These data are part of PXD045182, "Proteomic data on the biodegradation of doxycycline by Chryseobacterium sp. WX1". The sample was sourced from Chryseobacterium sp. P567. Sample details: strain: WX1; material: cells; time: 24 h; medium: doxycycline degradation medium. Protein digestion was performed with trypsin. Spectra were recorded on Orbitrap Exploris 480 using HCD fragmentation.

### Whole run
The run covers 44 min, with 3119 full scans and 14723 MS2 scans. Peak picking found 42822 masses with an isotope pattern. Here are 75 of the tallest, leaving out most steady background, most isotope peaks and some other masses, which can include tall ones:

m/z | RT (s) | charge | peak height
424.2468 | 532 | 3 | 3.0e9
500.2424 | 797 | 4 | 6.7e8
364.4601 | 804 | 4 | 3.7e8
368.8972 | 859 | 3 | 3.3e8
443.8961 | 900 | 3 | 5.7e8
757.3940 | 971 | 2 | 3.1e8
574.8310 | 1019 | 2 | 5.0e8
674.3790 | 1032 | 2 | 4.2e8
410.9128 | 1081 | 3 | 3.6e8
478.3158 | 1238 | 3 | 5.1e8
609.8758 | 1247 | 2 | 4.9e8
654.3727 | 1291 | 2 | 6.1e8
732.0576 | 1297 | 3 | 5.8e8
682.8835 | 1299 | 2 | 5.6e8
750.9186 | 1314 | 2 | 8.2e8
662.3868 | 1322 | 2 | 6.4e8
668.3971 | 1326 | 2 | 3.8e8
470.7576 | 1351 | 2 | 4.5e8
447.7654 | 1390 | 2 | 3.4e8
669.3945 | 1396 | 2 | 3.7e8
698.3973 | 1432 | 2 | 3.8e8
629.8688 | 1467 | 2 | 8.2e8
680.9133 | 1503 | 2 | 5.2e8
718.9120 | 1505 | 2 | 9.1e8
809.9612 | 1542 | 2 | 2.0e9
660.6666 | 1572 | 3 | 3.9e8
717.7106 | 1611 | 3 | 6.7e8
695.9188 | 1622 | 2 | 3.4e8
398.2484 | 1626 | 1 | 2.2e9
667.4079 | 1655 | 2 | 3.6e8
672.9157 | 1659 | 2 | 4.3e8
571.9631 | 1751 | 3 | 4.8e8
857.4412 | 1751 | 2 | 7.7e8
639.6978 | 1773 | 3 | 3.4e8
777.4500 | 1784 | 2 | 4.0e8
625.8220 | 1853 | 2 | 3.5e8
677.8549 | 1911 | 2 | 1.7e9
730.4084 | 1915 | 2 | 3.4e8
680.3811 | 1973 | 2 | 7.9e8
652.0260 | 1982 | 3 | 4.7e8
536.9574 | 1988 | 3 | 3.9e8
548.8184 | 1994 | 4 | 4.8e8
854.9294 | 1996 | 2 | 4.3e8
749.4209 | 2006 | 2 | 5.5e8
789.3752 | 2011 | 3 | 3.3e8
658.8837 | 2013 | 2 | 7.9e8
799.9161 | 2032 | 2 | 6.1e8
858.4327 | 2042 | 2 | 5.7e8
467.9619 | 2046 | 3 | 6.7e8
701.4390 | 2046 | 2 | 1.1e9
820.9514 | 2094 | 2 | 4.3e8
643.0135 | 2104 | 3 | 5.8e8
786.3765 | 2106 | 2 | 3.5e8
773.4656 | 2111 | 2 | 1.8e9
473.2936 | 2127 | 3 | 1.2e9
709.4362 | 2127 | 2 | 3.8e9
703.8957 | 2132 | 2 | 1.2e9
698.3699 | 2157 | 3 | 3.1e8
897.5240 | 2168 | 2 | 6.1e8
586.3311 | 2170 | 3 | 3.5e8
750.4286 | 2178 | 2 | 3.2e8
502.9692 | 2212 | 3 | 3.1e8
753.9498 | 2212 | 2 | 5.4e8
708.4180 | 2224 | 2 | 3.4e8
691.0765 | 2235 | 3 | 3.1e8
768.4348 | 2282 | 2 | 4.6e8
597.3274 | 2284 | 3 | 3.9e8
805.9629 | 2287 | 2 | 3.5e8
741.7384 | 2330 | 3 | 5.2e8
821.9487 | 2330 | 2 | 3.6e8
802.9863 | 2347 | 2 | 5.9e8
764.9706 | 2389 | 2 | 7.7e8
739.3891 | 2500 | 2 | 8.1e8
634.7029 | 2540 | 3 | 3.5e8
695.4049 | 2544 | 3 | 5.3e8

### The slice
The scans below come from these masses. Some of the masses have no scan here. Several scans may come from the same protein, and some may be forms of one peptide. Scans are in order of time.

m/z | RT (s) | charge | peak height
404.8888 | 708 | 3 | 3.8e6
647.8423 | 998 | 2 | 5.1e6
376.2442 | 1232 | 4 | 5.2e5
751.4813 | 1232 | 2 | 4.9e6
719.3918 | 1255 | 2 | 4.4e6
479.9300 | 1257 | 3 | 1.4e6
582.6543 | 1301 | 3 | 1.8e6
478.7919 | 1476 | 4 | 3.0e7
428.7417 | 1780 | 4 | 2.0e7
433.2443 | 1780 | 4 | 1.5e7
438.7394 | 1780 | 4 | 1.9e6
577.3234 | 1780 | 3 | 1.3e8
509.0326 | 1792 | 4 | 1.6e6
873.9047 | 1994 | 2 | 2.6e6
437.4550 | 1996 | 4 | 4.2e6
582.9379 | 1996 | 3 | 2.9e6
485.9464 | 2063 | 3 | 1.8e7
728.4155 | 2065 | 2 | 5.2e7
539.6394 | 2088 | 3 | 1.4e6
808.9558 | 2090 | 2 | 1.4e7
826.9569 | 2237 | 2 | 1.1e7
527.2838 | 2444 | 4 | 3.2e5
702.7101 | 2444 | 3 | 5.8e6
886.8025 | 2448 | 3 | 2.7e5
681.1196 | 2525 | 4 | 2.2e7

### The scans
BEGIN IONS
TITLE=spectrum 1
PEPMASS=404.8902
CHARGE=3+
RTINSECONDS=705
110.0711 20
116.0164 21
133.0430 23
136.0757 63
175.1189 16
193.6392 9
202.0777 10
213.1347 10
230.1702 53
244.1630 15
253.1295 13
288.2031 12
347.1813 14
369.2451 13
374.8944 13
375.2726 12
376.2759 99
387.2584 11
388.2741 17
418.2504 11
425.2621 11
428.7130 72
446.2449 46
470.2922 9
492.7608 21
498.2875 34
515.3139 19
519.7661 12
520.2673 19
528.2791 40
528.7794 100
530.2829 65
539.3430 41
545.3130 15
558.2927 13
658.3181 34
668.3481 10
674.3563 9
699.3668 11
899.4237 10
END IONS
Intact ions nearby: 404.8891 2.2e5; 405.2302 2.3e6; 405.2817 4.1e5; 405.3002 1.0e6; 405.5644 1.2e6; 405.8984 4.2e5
Proposed peptide: (+229.16)-SEVENHIR
Assignment confidence: 99%
From: Protein MgtC (EG352_11150, A0AAD0YVM9, Chryseobacterium indologenes)
Peak labels: 175.1189 y1, 288.2031 y2, 425.2621 y3, 213.1347 y3^2+, 668.3481 y5, 446.2449 b2, 545.3130 b3, 674.3563 b4, 418.2504 a2, 110.0711 imm(H), 230.1702 intact tag

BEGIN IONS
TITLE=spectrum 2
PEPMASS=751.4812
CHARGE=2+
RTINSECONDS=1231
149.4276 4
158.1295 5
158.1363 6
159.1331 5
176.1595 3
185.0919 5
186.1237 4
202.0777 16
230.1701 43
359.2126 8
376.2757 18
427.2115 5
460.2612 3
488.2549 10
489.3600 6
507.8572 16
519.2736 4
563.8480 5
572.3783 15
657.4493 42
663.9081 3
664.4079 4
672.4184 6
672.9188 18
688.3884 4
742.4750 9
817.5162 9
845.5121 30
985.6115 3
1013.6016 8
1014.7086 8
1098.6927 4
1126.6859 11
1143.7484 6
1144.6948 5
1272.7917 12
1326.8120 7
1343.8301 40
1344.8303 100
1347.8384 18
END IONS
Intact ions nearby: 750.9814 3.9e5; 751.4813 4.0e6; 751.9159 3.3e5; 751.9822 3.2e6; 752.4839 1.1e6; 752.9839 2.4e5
Proposed peptide: (+229.16)-EEK(+229.16)PALK(+229.16)
Assignment confidence: 95%
From: Large ribosomal subunit protein uL10 (rplJ, A0A411DI83, Chryseobacterium indologenes)
Peak labels: 376.2757 y1, 489.3600 y2, 657.4493 y4, 1014.7086 y5, 507.8572 y5^2+, 1143.7484 y6, 572.3783 y6^2+, 359.2126 b1, 488.2549 b2, 845.5121 b3, 1013.6016 b5, 1126.6859 b6, 563.8480 b6^2+, 460.2612 a2, 817.5162 a3, 985.6115 a5, 1098.6927 a6, 742.4750 precursor-H2O^2+, 230.1701 intact tag

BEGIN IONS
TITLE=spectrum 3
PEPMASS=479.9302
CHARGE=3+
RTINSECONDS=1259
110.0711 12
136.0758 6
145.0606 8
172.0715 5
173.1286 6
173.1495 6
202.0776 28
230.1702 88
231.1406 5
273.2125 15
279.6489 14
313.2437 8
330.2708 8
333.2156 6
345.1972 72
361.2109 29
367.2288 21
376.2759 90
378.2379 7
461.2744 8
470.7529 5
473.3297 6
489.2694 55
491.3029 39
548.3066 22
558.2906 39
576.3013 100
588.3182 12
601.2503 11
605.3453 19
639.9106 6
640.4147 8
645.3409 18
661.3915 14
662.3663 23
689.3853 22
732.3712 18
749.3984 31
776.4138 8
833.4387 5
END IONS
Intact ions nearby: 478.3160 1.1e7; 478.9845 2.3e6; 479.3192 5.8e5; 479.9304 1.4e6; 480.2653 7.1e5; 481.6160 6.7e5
Proposed peptide: (+229.16)-MQSLSGNDK(+229.16)
Assignment confidence: 99%
From: Protein MgtC (EG352_11150, A0AAD0YVM9, Chryseobacterium indologenes)
Peak labels: 376.2759 y1, 491.3029 y2, 605.3453 y3, 662.3663 y4, 749.3984 y5, 361.2109 b1, 489.2694 b2, 576.3013 b3, 689.3853 b4, 776.4138 b5, 833.4387 b6, 588.3182 y3-NH3, 645.3409 y4-NH3, 732.3712 y5-NH3, 558.2906 b3-H2O, 333.2156 a1, 461.2744 a2, 548.3066 a3, 661.3915 a4, 145.0606 int(SG), 172.0715 int(GN), 230.1702 intact tag

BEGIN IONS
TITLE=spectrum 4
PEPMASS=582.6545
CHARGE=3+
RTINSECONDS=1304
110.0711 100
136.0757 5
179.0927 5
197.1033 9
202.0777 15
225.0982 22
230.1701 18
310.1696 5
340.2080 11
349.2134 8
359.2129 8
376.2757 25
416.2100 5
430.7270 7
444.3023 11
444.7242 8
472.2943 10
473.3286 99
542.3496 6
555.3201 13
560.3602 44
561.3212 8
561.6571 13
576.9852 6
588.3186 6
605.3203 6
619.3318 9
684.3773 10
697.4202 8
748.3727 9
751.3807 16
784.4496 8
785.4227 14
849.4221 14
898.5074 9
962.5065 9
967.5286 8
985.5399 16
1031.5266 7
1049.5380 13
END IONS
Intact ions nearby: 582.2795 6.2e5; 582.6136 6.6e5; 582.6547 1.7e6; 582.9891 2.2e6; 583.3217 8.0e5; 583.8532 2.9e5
Proposed peptide: (+229.16)-EIM(+15.99)ETLSHSPK(+229.16)
Assignment confidence: 99%
From: Aspartate aminotransferase family protein (EU348_05490, A0A411DU21, Chryseobacterium indologenes)
Peak labels: 376.2757 y1, 473.3286 y2, 560.3602 y3, 697.4202 y4, 349.2134 y4^2+, 784.4496 y5, 359.2129 b1, 472.2943 b2, 619.3318 b3, 748.3727 b4, 849.4221 b5, 962.5065 b6, 1049.5380 b7, 542.3496 y3-H2O, 340.2080 y4-H2O^2+, 684.3773 b4-CH4SO, 785.4227 b5-CH4SO, 898.5074 b6-CH4SO, 985.5399 b7-CH4SO, 1031.5266 b7-H2O, 444.3023 a2, 561.3212 precursor-CH4SO^3+, 576.9852 precursor-NH3^3+, 197.1033 int(SH-CO), 225.0982 int(SH), 110.0711 imm(H), 230.1701 intact tag, 561.6571 precursor-CH4SO^3+ isotope

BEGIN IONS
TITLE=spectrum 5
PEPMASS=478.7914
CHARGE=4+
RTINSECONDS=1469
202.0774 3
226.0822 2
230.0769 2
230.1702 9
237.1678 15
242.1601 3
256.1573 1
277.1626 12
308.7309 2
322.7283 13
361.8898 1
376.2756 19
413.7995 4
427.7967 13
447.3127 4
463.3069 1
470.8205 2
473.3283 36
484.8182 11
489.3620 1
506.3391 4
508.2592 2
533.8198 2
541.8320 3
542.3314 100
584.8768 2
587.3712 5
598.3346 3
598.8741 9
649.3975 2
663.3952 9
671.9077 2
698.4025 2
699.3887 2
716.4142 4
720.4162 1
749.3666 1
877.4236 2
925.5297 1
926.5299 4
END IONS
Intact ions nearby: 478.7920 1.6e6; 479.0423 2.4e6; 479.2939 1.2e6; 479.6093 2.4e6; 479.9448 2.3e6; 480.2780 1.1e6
Proposed peptide: (+229.16)-GK(+229.16)PINDIENPK(+229.16)
Assignment confidence: 99%
From: 6-carboxy-5,6,7,8-tetrahydropterin synthase (EU348_05660, A0A411DK12, Chryseobacterium indologenes)
Peak labels: 376.2756 y1, 473.3283 y2, 237.1678 y2^2+, 587.3712 y3, 716.4142 y4, 322.7283 b2^2+, 427.7967 b4^2+, 484.8182 b5^2+, 542.3314 b6^2+, 598.8741 b7^2+, 663.3952 b8^2+, 720.4162 b9^2+, 698.4025 y4-H2O, 699.3887 y4-NH3, 533.8198 b6-NH3^2+, 230.0769 int(ND), 230.1702 intact tag

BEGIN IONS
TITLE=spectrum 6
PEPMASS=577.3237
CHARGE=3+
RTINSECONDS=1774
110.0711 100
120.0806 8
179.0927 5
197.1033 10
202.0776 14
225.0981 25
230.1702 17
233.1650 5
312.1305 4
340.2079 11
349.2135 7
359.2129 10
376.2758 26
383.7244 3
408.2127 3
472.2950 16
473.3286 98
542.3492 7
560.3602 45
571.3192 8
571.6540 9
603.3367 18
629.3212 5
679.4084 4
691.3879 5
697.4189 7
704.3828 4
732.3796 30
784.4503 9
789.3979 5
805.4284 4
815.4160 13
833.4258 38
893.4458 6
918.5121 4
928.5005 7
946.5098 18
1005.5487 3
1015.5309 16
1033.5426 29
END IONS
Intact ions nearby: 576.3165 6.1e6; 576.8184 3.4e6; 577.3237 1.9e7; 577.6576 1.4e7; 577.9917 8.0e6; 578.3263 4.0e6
Relative to scan 4, the neutral mass is about 15.99 Da lighter. The peaks in common include scan 4's b1, b2, y1, y2, y3, y4, y4^2+ and y5. Shifted by that mass: that scan's b3 to 603.3367, b4 to 732.3796, b5 to 833.4258, b6 to 946.5098, b7 to 1033.5426.
Proposed peptide: (+229.16)-EIMETLSHSPK(+229.16)
Assignment confidence: 99%
From: Aspartate aminotransferase family protein (EU348_05490, A0A411DU21, Chryseobacterium indologenes)
Peak labels: 376.2758 y1, 473.3286 y2, 560.3602 y3, 697.4189 y4, 349.2135 y4^2+, 784.4503 y5, 359.2129 b1, 472.2950 b2, 603.3367 b3, 732.3796 b4, 833.4258 b5, 946.5098 b6, 1033.5426 b7, 629.3212 b9^2+, 542.3492 y3-H2O, 679.4084 y4-H2O, 340.2079 y4-H2O^2+, 383.7244 y5-H2O^2+, 815.4160 b5-H2O, 928.5005 b6-H2O, 1015.5309 b7-H2O, 704.3828 a4, 805.4284 a5, 918.5121 a6, 1005.5487 a7, 571.3192 precursor-H2O^3+, 197.1033 int(SH-CO), 225.0981 int(SH), 312.1305 int(SHS), 110.0711 imm(H), 230.1702 intact tag, 571.6540 precursor-H2O^3+ isotope

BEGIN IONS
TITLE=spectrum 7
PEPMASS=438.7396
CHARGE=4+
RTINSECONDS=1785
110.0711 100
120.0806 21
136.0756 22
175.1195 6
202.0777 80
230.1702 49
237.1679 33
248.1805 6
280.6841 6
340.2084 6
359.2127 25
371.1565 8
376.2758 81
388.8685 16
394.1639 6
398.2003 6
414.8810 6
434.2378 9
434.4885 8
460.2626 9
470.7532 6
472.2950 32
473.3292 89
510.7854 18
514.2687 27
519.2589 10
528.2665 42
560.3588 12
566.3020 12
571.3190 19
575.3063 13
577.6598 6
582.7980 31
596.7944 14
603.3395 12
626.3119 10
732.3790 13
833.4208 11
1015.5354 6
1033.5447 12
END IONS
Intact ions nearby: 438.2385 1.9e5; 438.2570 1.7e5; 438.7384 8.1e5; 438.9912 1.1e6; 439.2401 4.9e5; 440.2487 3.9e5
Proposed peptide: none found

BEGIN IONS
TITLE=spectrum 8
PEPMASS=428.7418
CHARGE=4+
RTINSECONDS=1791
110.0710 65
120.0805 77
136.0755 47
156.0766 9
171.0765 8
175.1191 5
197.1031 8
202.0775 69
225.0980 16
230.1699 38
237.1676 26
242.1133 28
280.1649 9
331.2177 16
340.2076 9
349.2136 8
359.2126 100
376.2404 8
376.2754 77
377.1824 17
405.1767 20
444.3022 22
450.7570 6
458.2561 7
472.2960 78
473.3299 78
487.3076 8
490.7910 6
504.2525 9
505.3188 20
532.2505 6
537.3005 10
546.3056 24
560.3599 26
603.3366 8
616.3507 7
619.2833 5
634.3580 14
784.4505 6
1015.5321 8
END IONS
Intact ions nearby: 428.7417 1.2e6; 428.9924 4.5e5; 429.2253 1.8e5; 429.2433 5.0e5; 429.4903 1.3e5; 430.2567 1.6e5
Relative to scan 6, this peptide measures about 18.01 Da lighter. Shared peaks include scan 6's b1, b2, b3, y1, y2, y3, y4^2+ and y5. Moved by the same mass: that scan's b7 to 1015.5321.
Proposed peptide: (+229.16)-EIMET(-18.01)LSHSPK(+229.16)
Assignment confidence: 75%
Also possible: (+229.16)-EIMETLS(-18.01)HSPK(+229.16) [5%]
From: Aspartate aminotransferase family protein (EU348_05490, A0A411DU21, Chryseobacterium indologenes)
Peak labels (first sequence): 376.2754 y1, 473.3299 y2, 237.1676 y2^2+, 560.3599 y3, 349.2136 y4^2+, 784.4505 y5, 490.7910 y7^2+, 359.2126 b1, 472.2960 b2, 603.3366 b3, 1015.5321 b7, 340.2076 y4-H2O^2+, 546.3056 y8-H2O^2+, 331.2177 a1, 444.3022 a2, 197.1031 int(SH-CO), 225.0980 int(SH), 110.0710 imm(H), 230.1699 intact tag

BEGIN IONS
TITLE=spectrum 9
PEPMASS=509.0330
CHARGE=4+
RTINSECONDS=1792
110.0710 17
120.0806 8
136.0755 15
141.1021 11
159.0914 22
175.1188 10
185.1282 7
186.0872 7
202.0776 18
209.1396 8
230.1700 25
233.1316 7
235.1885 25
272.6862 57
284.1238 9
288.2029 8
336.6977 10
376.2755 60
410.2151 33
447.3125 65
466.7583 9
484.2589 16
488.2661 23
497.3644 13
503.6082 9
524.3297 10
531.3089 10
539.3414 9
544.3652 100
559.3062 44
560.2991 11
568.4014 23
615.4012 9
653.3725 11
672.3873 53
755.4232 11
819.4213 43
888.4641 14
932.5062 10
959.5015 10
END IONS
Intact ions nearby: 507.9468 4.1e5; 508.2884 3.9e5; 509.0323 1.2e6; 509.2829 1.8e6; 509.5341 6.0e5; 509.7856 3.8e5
Proposed peptide: (+229.16)-GNSALM(+15.99)IAETANAPAK(+229.16)
Assignment confidence: 99%
From: Large ribosomal subunit protein uL10 (rplJ, A0A411DI83, Chryseobacterium indologenes)
Peak labels: 376.2755 y1, 447.3125 y2, 544.3652 y3, 272.6862 y3^2+, 615.4012 y4, 488.2661 b3, 559.3062 b4, 672.3873 b5, 819.4213 b6, 932.5062 b7, 755.4232 b6-CH4SO, 531.3089 a4, 185.1282 int(AL), 186.0872 int(AN), 230.1700 intact tag

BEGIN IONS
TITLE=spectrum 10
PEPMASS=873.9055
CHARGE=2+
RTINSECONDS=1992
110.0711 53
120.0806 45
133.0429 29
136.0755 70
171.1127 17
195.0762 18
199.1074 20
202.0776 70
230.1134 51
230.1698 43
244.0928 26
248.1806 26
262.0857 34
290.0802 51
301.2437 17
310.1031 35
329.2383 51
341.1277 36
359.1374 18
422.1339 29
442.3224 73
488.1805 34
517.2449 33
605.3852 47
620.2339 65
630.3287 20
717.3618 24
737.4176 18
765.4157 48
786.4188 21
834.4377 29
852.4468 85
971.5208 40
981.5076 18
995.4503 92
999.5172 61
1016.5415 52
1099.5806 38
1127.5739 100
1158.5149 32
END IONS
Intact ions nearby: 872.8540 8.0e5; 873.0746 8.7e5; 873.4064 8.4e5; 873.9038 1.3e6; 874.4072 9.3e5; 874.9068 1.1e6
Proposed peptide: (+229.16)-VIYC(+57.02)SFQPTC(+57.02)EN
Assignment confidence: 99%
From: 6-carboxy-5,6,7,8-tetrahydropterin synthase (EU348_05660, A0A411DK12, Chryseobacterium indologenes)
Peak labels: 422.1339 y3, 620.2339 y5, 329.2383 b1, 442.3224 b2, 605.3852 b3, 765.4157 b4, 852.4468 b5, 999.5172 b6, 1127.5739 b7, 244.0928 y2-H2O, 834.4377 b5-H2O, 981.5076 b6-H2O, 301.2437 a1, 737.4176 a4, 971.5208 a6, 1099.5806 a7, 171.1127 int(PT-CO), 199.1074 int(PT), 262.0857 int(TC(+57.02)), 290.0802 int(C(+57.02)E), 341.1277 int(PTC(+57.02)-H2O), 359.1374 int(PTC(+57.02)), 488.1805 int(PTC(+57.02)E), 120.0806 imm(F), 133.0429 imm(C(cam)), 136.0755 imm(Y), 230.1698 intact tag

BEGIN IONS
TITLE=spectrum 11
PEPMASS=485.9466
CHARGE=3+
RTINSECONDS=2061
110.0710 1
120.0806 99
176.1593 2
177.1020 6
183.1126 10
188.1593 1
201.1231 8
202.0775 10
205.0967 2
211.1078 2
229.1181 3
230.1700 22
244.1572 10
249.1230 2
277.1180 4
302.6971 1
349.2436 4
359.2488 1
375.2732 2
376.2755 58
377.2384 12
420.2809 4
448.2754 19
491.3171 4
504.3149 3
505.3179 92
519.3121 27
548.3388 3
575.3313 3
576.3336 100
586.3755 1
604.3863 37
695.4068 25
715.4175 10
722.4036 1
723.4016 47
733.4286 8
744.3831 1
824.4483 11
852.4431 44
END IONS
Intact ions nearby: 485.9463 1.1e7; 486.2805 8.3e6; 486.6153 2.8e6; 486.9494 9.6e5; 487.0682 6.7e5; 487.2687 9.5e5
Proposed peptide: (+229.16)-FAAGFEVEK(+229.16)
Assignment confidence: 99%
From: Aspartate aminotransferase family protein (EU348_05490, A0A411DU21, Chryseobacterium indologenes)
Peak labels: 376.2755 y1, 505.3179 y2, 604.3863 y3, 302.6971 y3^2+, 733.4286 y4, 377.2384 b1, 448.2754 b2, 519.3121 b3, 576.3336 b4, 723.4016 b5, 852.4431 b6, 359.2488 y1-NH3, 244.1572 y2-H2O^2+, 586.3755 y3-H2O, 715.4175 y4-H2O, 349.2436 a1, 420.2809 a2, 491.3171 a3, 548.3388 a4, 695.4068 a5, 824.4483 a6, 177.1020 int(GF-CO), 201.1231 int(EV-CO), 205.0967 int(GF), 211.1078 int(EV-H2O), 229.1181 int(EV), 249.1230 int(FE-CO), 277.1180 int(FE), 120.0806 imm(F), 230.1700 intact tag

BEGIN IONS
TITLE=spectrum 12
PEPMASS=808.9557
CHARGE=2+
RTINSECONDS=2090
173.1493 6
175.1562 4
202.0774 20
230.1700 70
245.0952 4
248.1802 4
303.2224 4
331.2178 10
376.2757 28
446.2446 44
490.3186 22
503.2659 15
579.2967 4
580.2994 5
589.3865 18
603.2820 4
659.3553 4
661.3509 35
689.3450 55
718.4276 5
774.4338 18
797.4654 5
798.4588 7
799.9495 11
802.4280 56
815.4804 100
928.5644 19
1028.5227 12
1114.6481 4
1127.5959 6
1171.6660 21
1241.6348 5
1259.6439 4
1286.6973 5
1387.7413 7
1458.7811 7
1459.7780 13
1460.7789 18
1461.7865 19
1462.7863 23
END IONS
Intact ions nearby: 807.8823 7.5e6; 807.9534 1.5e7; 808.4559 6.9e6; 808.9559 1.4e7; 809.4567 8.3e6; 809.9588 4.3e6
Proposed peptide: (+229.16)-TN(+0.98)GWLPEVNK(+229.16)
Assignment confidence: 99%
From: Alpha/beta hydrolase (EU348_21040, A0A411DT76, Chryseobacterium indologenes)
Peak labels: 376.2757 y1, 490.3186 y2, 589.3865 y3, 718.4276 y4, 815.4804 y5, 928.5644 y6, 1114.6481 y7, 1171.6660 y8, 1286.6973 y9, 331.2178 b1, 446.2446 b2, 503.2659 b3, 689.3450 b4, 802.4280 b5, 1028.5227 b7, 1127.5959 b8, 1241.6348 b9, 797.4654 y5-H2O, 798.4588 y5-NH3, 303.2224 a1, 661.3509 a4, 774.4338 a5, 799.9495 precursor-H2O^2+, 230.1700 intact tag

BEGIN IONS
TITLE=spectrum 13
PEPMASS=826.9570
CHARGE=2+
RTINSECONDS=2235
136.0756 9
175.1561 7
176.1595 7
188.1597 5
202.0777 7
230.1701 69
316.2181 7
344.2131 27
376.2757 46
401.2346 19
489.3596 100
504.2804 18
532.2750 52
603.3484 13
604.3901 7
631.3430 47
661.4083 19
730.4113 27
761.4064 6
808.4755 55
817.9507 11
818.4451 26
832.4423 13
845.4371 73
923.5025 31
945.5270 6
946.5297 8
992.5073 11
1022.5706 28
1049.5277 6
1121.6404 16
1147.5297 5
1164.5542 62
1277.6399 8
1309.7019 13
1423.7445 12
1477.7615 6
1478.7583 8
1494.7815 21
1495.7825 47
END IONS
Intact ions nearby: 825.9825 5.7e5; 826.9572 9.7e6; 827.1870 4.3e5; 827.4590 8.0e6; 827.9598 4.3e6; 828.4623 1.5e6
Proposed peptide: (+229.16)-NGMVVDFGDIK(+229.16)
Assignment confidence: 99%
From: 6-carboxy-5,6,7,8-tetrahydropterin synthase (EU348_05660, A0A411DK12, Chryseobacterium indologenes)
Peak labels: 376.2757 y1, 489.3596 y2, 604.3901 y3, 661.4083 y4, 808.4755 y5, 923.5025 y6, 1022.5706 y7, 1121.6404 y8, 1309.7019 y10, 344.2131 b1, 401.2346 b2, 532.2750 b3, 631.3430 b4, 730.4113 b5, 845.4371 b6, 992.5073 b7, 1049.5277 b8, 1164.5542 b9, 1277.6399 b10, 1147.5297 b9-NH3, 316.2181 a1, 504.2804 a3, 603.3484 a4, 817.9507 precursor-H2O^2+, 818.4451 precursor-NH3^2+, 230.1701 intact tag

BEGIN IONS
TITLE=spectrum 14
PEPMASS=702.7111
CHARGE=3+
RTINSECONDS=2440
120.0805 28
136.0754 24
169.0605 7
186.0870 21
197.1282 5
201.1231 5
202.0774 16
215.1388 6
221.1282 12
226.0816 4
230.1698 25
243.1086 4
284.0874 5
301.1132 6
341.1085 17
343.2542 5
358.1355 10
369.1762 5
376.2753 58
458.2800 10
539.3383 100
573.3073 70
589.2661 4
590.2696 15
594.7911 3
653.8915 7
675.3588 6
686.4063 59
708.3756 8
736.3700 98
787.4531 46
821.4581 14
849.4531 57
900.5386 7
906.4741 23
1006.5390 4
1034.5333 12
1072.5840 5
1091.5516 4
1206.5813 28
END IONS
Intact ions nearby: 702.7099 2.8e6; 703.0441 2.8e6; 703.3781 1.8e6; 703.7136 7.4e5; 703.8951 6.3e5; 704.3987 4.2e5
Proposed peptide: (+229.16)-LDDYIGQGDLTFYK(+229.16)
Assignment confidence: 99%
From: Tail-specific protease (EU348_19075, A0A411DS04, Chryseobacterium indologenes)
Peak labels: 376.2753 y1, 539.3383 y2, 686.4063 y3, 787.4531 y4, 900.5386 y5, 1072.5840 y7, 343.2542 b1, 458.2800 b2, 573.3073 b3, 736.3700 b4, 849.4531 b5, 906.4741 b6, 1034.5333 b7, 1091.5516 b8, 1206.5813 b9, 708.3756 a4, 821.4581 a5, 1006.5390 a7, 186.0870 int(GQ), 197.1282 int(LT-H2O), 215.1388 int(LT), 243.1086 int(GQG), 301.1132 int(QGD), 358.1355 int(GQGD), 120.0805 imm(F), 136.0754 imm(Y), 230.1698 intact tag

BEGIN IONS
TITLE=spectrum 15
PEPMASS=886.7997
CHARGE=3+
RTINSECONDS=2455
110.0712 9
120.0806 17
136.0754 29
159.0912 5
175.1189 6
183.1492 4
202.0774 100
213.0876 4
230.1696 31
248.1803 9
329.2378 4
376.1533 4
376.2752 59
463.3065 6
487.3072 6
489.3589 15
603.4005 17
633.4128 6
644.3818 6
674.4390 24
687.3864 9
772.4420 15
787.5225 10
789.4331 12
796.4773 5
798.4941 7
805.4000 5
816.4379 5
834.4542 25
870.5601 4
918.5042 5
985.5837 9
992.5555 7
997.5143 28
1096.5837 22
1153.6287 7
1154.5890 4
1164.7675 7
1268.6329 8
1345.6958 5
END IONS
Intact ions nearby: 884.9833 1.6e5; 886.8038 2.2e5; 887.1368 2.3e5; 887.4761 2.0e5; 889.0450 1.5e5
Proposed peptide: (+229.16)-VQETFYVGDNNLDM(+15.99)LANIK(+229.16)
Assignment confidence: 99%
From: Large ribosomal subunit protein uL10 (rplJ, A0A411DI83, Chryseobacterium indologenes)
Peak labels: 376.2752 y1, 489.3589 y2, 603.4005 y3, 674.4390 y4, 787.5225 y5, 329.2378 b1, 687.3864 b4, 834.4542 b5, 997.5143 b6, 1096.5837 b7, 1268.6329 b9, 870.5601 y6-CH4SO, 985.5837 y7-CH4SO, 816.4379 b5-H2O, 376.1533 int(LDM(+15.99)), 120.0806 imm(F), 136.0754 imm(Y), 230.1696 intact tag

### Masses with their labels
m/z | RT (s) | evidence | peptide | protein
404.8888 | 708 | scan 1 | (+229.16)-SEVENHIR | Protein MgtC (A0AAD0YVM9)
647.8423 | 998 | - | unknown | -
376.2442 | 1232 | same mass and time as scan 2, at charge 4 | (+229.16)-EEK(+229.16)PALK(+229.16) | rplJ
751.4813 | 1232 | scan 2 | (+229.16)-EEK(+229.16)PALK(+229.16) | rplJ
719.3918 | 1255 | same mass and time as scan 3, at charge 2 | (+229.16)-MQSLSGNDK(+229.16) | Protein MgtC (A0AAD0YVM9)
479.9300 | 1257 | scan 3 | (+229.16)-MQSLSGNDK(+229.16) | Protein MgtC (A0AAD0YVM9)
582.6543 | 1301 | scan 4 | (+229.16)-EIM(+15.99)ETLSHSPK(+229.16) | Aspartate aminotransferase family protein (A0A411DU21)
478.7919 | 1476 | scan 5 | (+229.16)-GK(+229.16)PINDIENPK(+229.16) | 6-carboxy-5,6,7,8-tetrahydropterin synthase (A0A411DK12)
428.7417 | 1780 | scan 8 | (+229.16)-EIMET(-18.01)LSHSPK(+229.16) (site uncertain) | Aspartate aminotransferase family protein (A0A411DU21)
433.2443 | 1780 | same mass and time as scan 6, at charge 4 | (+229.16)-EIMETLSHSPK(+229.16) | Aspartate aminotransferase family protein (A0A411DU21)
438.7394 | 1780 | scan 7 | unknown | -
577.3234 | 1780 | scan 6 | (+229.16)-EIMETLSHSPK(+229.16) | Aspartate aminotransferase family protein (A0A411DU21)
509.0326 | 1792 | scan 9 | (+229.16)-GNSALM(+15.99)IAETANAPAK(+229.16) | rplJ
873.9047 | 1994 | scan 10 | (+229.16)-VIYC(+57.02)SFQPTC(+57.02)EN | 6-carboxy-5,6,7,8-tetrahydropterin synthase (A0A411DK12)
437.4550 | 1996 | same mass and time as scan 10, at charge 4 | (+229.16)-VIYC(+57.02)SFQPTC(+57.02)EN | 6-carboxy-5,6,7,8-tetrahydropterin synthase (A0A411DK12)
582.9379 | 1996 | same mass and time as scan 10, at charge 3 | (+229.16)-VIYC(+57.02)SFQPTC(+57.02)EN | 6-carboxy-5,6,7,8-tetrahydropterin synthase (A0A411DK12)
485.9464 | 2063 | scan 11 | (+229.16)-FAAGFEVEK(+229.16) | Aspartate aminotransferase family protein (A0A411DU21)
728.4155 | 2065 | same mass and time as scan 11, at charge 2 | (+229.16)-FAAGFEVEK(+229.16) | Aspartate aminotransferase family protein (A0A411DU21)
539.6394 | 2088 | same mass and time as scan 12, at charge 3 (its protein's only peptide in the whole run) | (+229.16)-TN(+0.98)GWLPEVNK(+229.16) | Alpha/beta hydrolase (A0A411DT76) (rests on one peptide)
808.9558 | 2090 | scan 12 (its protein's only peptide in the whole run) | (+229.16)-TN(+0.98)GWLPEVNK(+229.16) | Alpha/beta hydrolase (A0A411DT76) (rests on one peptide)
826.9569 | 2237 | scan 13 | (+229.16)-NGMVVDFGDIK(+229.16) | 6-carboxy-5,6,7,8-tetrahydropterin synthase (A0A411DK12)
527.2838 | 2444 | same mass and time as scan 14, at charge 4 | (+229.16)-LDDYIGQGDLTFYK(+229.16) | Tail-specific protease (A0A411DS04)
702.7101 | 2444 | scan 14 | (+229.16)-LDDYIGQGDLTFYK(+229.16) | Tail-specific protease (A0A411DS04)
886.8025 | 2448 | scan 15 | (+229.16)-VQETFYVGDNNLDM(+15.99)LANIK(+229.16) | rplJ
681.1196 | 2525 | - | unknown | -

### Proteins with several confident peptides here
- Scans 1 and 3: 2 peptides of Protein MgtC (EG352_11150, A0AAD0YVM9, Chryseobacterium indologenes). These scans cover residues 153-160 and 164-172 of its 232 residues.
- Scans 2, 9 and 15: 3 peptides of Large ribosomal subunit protein uL10 (rplJ, A0A411DI83, Chryseobacterium indologenes). These scans cover residues 79-94, 103-109 and 113-131 of its 195 residues.
- Scans 4, 6, 8 and 11: 2 peptides of Aspartate aminotransferase family protein (EU348_05490, A0A411DU21, Chryseobacterium indologenes). These scans cover residues 15-23 and 261-271 of its 391 residues.
- Scans 5, 10 and 13: 3 peptides of 6-carboxy-5,6,7,8-tetrahydropterin synthase (EU348_05660, A0A411DK12, Chryseobacterium indologenes). These scans cover residues 39-60 and 97-108 of its 148 residues.